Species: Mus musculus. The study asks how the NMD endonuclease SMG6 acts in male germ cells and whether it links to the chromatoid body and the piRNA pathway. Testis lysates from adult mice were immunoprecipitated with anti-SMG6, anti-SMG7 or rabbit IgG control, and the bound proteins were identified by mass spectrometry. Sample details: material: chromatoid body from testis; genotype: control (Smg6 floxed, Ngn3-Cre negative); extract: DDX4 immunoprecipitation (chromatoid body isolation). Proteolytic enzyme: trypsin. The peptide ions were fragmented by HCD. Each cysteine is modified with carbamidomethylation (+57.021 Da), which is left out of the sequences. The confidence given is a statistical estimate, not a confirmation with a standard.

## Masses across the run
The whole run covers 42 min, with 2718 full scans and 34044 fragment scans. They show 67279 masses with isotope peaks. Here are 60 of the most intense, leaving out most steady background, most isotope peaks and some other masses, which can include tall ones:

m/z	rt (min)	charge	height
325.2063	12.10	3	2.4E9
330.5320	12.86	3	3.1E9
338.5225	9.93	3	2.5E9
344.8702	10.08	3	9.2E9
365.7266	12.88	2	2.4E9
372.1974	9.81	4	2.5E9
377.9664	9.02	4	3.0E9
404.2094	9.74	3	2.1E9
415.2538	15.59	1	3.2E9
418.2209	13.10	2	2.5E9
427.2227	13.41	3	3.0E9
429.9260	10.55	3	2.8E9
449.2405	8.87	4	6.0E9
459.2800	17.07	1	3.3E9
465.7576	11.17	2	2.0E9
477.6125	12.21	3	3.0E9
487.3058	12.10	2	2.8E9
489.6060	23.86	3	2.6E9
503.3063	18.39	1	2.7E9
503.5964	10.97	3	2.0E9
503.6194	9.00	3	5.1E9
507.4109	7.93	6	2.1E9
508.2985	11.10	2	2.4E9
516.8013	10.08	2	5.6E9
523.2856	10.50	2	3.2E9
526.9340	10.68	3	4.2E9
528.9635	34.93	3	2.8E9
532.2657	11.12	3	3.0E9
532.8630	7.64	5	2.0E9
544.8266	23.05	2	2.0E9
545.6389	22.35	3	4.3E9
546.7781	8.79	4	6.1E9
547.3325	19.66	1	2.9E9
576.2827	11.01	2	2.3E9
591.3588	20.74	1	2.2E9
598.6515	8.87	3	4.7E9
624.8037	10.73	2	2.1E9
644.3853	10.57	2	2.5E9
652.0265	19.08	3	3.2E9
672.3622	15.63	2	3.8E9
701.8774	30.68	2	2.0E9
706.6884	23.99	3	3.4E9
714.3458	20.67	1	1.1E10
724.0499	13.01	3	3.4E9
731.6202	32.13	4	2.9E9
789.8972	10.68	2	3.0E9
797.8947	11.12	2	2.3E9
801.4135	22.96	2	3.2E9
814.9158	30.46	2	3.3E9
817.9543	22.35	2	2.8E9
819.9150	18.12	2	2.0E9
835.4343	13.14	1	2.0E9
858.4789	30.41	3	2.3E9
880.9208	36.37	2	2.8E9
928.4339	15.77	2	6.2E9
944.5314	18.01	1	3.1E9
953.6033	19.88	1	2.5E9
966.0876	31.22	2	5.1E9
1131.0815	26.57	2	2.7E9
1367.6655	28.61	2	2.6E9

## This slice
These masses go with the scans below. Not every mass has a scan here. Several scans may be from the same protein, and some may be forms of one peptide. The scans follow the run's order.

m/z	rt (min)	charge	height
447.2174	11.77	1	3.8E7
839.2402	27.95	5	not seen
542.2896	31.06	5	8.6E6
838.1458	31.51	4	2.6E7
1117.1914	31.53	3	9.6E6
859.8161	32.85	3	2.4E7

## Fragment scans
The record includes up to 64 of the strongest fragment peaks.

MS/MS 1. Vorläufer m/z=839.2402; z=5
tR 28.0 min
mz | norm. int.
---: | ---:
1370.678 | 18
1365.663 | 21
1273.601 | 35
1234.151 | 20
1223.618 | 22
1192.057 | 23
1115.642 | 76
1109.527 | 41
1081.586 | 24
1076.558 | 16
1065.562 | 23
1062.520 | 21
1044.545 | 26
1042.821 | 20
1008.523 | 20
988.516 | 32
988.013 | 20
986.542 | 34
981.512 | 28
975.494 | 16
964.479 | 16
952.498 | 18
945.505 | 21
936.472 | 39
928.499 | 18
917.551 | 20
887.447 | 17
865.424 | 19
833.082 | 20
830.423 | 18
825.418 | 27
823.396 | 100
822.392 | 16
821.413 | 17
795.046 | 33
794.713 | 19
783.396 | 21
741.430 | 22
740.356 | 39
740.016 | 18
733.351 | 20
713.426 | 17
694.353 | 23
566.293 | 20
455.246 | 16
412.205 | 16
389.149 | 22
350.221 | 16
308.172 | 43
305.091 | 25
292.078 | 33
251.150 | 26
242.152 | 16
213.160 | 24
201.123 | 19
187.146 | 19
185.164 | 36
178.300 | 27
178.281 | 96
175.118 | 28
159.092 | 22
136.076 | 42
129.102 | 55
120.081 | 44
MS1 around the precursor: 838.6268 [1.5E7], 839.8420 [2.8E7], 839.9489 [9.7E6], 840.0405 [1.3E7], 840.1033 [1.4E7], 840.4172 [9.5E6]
Peak annotations:
917.55,y8
1115.64,y10 +PT
1234.15,y22^2
251.15,b2 +IH
350.22,b3 +V
566.29,b5 +SE
694.35,b6 +Q
823.40,b7 +E
412.21,b7^2
936.47,b8 +L
129.10,y1-H2O
120.08,Imm-F
Ranked matches:
1) IHVSEQELQSTSATTIDDSHLEELKTALPTPDKLLGFK 60%
From: Ubiquitin-like modifier-activating enzyme 1 Y (Uba1y, P31254), if the peptide is right

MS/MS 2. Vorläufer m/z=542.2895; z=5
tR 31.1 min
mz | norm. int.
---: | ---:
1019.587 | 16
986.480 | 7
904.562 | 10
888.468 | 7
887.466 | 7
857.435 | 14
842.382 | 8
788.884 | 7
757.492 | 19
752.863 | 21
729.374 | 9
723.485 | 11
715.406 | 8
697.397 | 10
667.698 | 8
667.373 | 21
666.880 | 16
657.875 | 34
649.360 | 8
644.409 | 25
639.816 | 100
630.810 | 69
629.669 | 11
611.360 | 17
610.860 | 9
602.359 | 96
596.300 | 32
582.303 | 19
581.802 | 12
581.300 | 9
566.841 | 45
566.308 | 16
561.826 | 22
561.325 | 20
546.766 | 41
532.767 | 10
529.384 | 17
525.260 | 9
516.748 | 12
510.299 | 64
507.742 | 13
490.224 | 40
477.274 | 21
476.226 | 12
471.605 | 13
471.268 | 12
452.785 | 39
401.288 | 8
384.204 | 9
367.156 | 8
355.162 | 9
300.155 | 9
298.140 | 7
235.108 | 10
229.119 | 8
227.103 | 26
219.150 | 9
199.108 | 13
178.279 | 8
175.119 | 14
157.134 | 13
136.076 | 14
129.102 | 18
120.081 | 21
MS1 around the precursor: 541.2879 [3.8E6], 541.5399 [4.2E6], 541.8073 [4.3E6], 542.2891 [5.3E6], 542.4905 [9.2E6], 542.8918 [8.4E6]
Peak annotations:
175.12,y1 +R
401.29,y3 +LL
529.38,y4 +K
644.41,y5 +D
757.49,y6 +L
904.56,y7 +F
452.79,y7^2
1019.59,y8 +D
510.30,y8^2
566.84,y9^2 +L
602.36,y10^2 +A
666.88,y11^2 +E
715.41,y12^2 +P
477.27,y12^3
384.20,b3 +FVH
842.38,b7
490.22,b8^2 +H
546.77,b9^2 +L
596.30,b10^2 +V
639.82,b11^2 +S
752.86,b13^2 +PE
657.88,y11-H2O^2
630.81,b11-H2O^2
219.15,a2
199.11,int PE-CO
227.10,int PE
229.12,int LD
298.14,int PEA
300.16,int ALD
120.08,Imm-F
Ranked matches:
1) FVHSENQHLVSPEALDFLDKLLR 99%
From: Casein kinase II subunit alpha (Csnk2a1, Q60737)

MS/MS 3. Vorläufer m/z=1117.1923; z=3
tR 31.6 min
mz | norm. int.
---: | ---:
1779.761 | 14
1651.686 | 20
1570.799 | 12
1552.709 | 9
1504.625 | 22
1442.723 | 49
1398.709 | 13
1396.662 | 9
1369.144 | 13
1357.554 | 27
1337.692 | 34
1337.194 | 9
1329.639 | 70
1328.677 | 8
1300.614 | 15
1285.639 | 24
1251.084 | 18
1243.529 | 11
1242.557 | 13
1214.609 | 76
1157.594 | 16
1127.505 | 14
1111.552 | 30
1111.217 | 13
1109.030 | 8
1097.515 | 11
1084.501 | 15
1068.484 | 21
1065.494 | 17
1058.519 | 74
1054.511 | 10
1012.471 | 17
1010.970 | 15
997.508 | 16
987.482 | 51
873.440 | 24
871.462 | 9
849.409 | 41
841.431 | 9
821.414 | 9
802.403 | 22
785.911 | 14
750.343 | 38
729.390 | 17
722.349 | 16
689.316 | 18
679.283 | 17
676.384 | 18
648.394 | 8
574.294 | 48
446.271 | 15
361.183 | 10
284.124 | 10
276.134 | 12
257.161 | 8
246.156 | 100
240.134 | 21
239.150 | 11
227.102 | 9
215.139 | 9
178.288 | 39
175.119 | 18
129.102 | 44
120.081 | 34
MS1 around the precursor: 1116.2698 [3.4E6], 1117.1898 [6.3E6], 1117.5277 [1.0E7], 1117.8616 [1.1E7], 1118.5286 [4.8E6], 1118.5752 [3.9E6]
Peak annotations:
175.12,y1 +R
246.16,y2 +A
361.18,y3 +D
574.29,y5 +NV
689.32,y6 +D
802.40,y7 +L
873.44,y8 +A
987.48,y9 +N
1058.52,y10 +A
1157.59,y11 +V
1214.61,y12 +G
1329.64,y13 +D
1442.72,y14 +L
1570.80,y15 +K
785.91,y15^2
1054.51,y19^2
1251.08,y22^2 +YDD
1300.61,y23^2 +V
1369.14,y24^2 +H
750.34,b7
849.41,b8 +V
1012.47,b9 +Y
1127.51,b10 +D
1357.55,b12 +DD
679.28,b12^2
1504.63,b13 +F
1651.69,b14 +F
1779.76,b15 +Q
1010.97,b17^2 +KL
1068.48,b18^2 +D
1552.71,b28^2
841.43,y16-NH3^2
1242.56,y22-NH3^2
129.10,a2
722.35,a7
821.41,a8
227.10,int PE
257.16,int QK
276.13,int FQ
284.12,int GPE
120.08,Imm-F
Ranked matches:
1) VGPETEHVYDDDFFQKLDGVANALDNVDAR 99%
From: Ubiquitin-like modifier-activating enzyme 1 Y (Uba1y, P31254)

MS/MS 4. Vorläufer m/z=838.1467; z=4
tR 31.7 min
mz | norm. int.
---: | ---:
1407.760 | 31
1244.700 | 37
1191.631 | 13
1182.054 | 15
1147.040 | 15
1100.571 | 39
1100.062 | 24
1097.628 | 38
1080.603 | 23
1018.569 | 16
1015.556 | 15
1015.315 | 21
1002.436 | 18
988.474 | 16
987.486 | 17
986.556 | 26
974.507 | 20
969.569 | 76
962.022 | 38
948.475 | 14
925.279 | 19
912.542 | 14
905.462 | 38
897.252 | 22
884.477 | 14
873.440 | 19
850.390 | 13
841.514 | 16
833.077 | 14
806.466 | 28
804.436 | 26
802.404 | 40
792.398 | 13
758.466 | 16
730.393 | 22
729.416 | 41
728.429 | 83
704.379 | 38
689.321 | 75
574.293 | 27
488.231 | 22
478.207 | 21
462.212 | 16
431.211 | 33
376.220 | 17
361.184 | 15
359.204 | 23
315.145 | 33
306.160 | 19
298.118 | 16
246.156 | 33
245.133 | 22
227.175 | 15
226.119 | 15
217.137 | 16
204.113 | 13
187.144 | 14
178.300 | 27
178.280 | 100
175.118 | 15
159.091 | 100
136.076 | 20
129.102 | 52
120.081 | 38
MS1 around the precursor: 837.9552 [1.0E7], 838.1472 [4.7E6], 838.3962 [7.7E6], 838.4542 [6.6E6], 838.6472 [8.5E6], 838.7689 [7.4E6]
Same neutral mass as scan 3, in a different charge state and at about the same time. Recurring here: scan 3's y1, y2, y3, y5, y6, y7, y8 and y9.
Peak annotations:
175.12,y1 +R
246.16,y2 +A
361.18,y3 +D
574.29,y5 +NV
689.32,y6 +D
802.40,y7 +L
873.44,y8 +A
987.49,y9 +N
1182.05,b21^2
129.10,a2
120.08,Imm-F
136.08,Imm-Y
Ranked matches:
1) VGPETEHVYDDDFFQKLDGVANALDNVDAR 90%
From: Ubiquitin-like modifier-activating enzyme 1 Y (Uba1y, P31254)
Another precursor seems to contribute: WQYLLMAAEPYETIAFKVPSR, charge 3, m/z 838.43; its peaks: b2 315.15, y3 359.20, b3 478.21, b5 704.38, y12 1407.76

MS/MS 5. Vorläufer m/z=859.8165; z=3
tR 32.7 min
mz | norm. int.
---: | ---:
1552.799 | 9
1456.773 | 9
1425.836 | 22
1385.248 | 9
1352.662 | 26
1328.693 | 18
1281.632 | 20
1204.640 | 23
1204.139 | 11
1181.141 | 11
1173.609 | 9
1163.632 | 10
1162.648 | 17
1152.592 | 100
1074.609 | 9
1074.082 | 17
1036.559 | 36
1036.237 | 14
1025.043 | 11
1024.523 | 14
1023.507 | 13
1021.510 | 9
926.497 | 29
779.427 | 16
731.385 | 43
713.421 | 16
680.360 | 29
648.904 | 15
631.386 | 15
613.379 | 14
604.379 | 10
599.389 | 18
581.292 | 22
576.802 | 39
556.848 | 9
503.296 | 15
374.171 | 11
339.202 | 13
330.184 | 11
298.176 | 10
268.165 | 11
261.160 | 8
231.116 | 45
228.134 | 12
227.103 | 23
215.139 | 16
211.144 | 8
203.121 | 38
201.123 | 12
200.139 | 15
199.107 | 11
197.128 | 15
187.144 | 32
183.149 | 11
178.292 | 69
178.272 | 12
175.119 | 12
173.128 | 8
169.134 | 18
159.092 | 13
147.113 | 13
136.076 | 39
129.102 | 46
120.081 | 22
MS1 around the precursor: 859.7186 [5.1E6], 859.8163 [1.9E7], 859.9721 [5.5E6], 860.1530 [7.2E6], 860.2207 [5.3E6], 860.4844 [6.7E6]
Peak annotations:
147.11,y1 +K
581.29,y5
680.36,y6 +V
779.43,y7 +V
926.50,y8 +F
1152.59,y10 +PE
576.80,y10^2
1281.63,y11 +E
1352.66,y12 +A
1552.80,y14 +SL
503.30,b4
631.39,b5 +K
556.85,b10^2
648.90,b12^2 +LA
1425.84,b13 +E
713.42,b13^2
129.10,y1-H2O
200.14,y2-H2O
201.12,y2-NH3
339.20,b3-NH3
604.38,b11-H2O^2
374.17,int PEF
120.08,Imm-F
Ranked matches:
1) KINFKPLLASLAEPEFVVTDFAK 99%
From: Ubiquitin-like modifier-activating enzyme 1 Y (Uba1y, P31254)

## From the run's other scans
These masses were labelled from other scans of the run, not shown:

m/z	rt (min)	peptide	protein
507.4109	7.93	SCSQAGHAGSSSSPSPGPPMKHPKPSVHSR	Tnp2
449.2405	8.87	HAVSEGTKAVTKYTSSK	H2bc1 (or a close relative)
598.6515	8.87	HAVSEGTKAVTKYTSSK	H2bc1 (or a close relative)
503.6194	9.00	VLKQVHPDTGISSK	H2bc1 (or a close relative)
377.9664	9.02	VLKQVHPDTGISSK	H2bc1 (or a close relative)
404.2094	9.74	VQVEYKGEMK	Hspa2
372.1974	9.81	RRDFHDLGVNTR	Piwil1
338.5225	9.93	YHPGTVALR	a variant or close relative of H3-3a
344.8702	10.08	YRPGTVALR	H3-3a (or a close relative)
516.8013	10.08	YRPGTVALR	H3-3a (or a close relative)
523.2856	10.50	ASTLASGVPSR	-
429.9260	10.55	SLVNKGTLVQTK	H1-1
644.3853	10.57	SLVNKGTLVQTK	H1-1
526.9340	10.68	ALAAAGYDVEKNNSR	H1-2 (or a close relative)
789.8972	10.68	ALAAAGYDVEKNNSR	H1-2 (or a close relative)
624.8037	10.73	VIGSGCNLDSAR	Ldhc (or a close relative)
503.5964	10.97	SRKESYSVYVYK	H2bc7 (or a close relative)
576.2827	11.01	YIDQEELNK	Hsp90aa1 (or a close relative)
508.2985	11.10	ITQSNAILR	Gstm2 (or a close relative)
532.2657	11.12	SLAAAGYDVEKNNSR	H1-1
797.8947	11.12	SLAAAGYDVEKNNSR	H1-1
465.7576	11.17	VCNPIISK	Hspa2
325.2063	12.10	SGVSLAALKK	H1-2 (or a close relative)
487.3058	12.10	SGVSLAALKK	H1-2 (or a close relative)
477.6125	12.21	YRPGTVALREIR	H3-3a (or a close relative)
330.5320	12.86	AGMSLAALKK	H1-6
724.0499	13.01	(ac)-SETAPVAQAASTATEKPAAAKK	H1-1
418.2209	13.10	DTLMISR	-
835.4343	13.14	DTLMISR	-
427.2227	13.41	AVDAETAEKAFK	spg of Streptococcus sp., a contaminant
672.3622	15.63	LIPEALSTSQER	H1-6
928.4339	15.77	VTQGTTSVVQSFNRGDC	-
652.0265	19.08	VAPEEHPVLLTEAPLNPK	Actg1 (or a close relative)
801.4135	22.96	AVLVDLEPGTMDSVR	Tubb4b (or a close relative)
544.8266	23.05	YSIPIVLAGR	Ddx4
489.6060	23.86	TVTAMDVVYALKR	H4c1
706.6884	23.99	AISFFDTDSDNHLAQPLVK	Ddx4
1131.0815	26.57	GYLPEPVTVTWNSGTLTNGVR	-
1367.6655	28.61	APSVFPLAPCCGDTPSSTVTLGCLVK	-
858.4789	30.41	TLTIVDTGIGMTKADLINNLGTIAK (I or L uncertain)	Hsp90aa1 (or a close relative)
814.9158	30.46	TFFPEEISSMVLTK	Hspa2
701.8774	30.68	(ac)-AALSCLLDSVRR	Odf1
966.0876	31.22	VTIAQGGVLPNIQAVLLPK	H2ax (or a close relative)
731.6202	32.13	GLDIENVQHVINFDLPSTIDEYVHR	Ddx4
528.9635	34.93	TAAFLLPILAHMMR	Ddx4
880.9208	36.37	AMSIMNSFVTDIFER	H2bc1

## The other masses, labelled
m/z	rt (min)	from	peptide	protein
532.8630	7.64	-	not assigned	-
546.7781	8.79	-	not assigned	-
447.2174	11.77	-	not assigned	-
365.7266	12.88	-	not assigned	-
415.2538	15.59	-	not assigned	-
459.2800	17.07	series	probably a PEG-type polymer or detergent, one of a series with steps of C2H4O	-
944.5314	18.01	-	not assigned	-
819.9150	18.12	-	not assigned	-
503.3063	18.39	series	probably a PEG-type polymer or detergent, one of a series with steps of C2H4O	-
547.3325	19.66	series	probably a PEG-type polymer or detergent, one of a series with steps of C2H4O	-
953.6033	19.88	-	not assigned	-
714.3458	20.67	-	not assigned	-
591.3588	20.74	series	probably a PEG-type polymer or detergent, one of a series with steps of C2H4O	-
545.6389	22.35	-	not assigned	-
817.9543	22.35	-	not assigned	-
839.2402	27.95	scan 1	IHVSEQELQSTSATTIDDSHLEELKTALPTPDKLLGFK (uncertain)	Uba1y, if the peptide is right
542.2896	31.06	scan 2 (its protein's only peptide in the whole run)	FVHSENQHLVSPEALDFLDKLLR	Csnk2a1 (rests on one peptide)
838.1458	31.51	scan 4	VGPETEHVYDDDFFQKLDGVANALDNVDAR	Uba1y
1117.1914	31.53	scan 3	VGPETEHVYDDDFFQKLDGVANALDNVDAR	Uba1y
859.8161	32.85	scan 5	KINFKPLLASLAEPEFVVTDFAK	Uba1y

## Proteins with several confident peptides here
- Scans 3, 4 and 5: 2 peptides of Ubiquitin-like modifier-activating enzyme 1 Y (Uba1y, P31254). These scans cover residues 299-321 and 551-580 of its 1058 residues. Scan 1 may belong here too.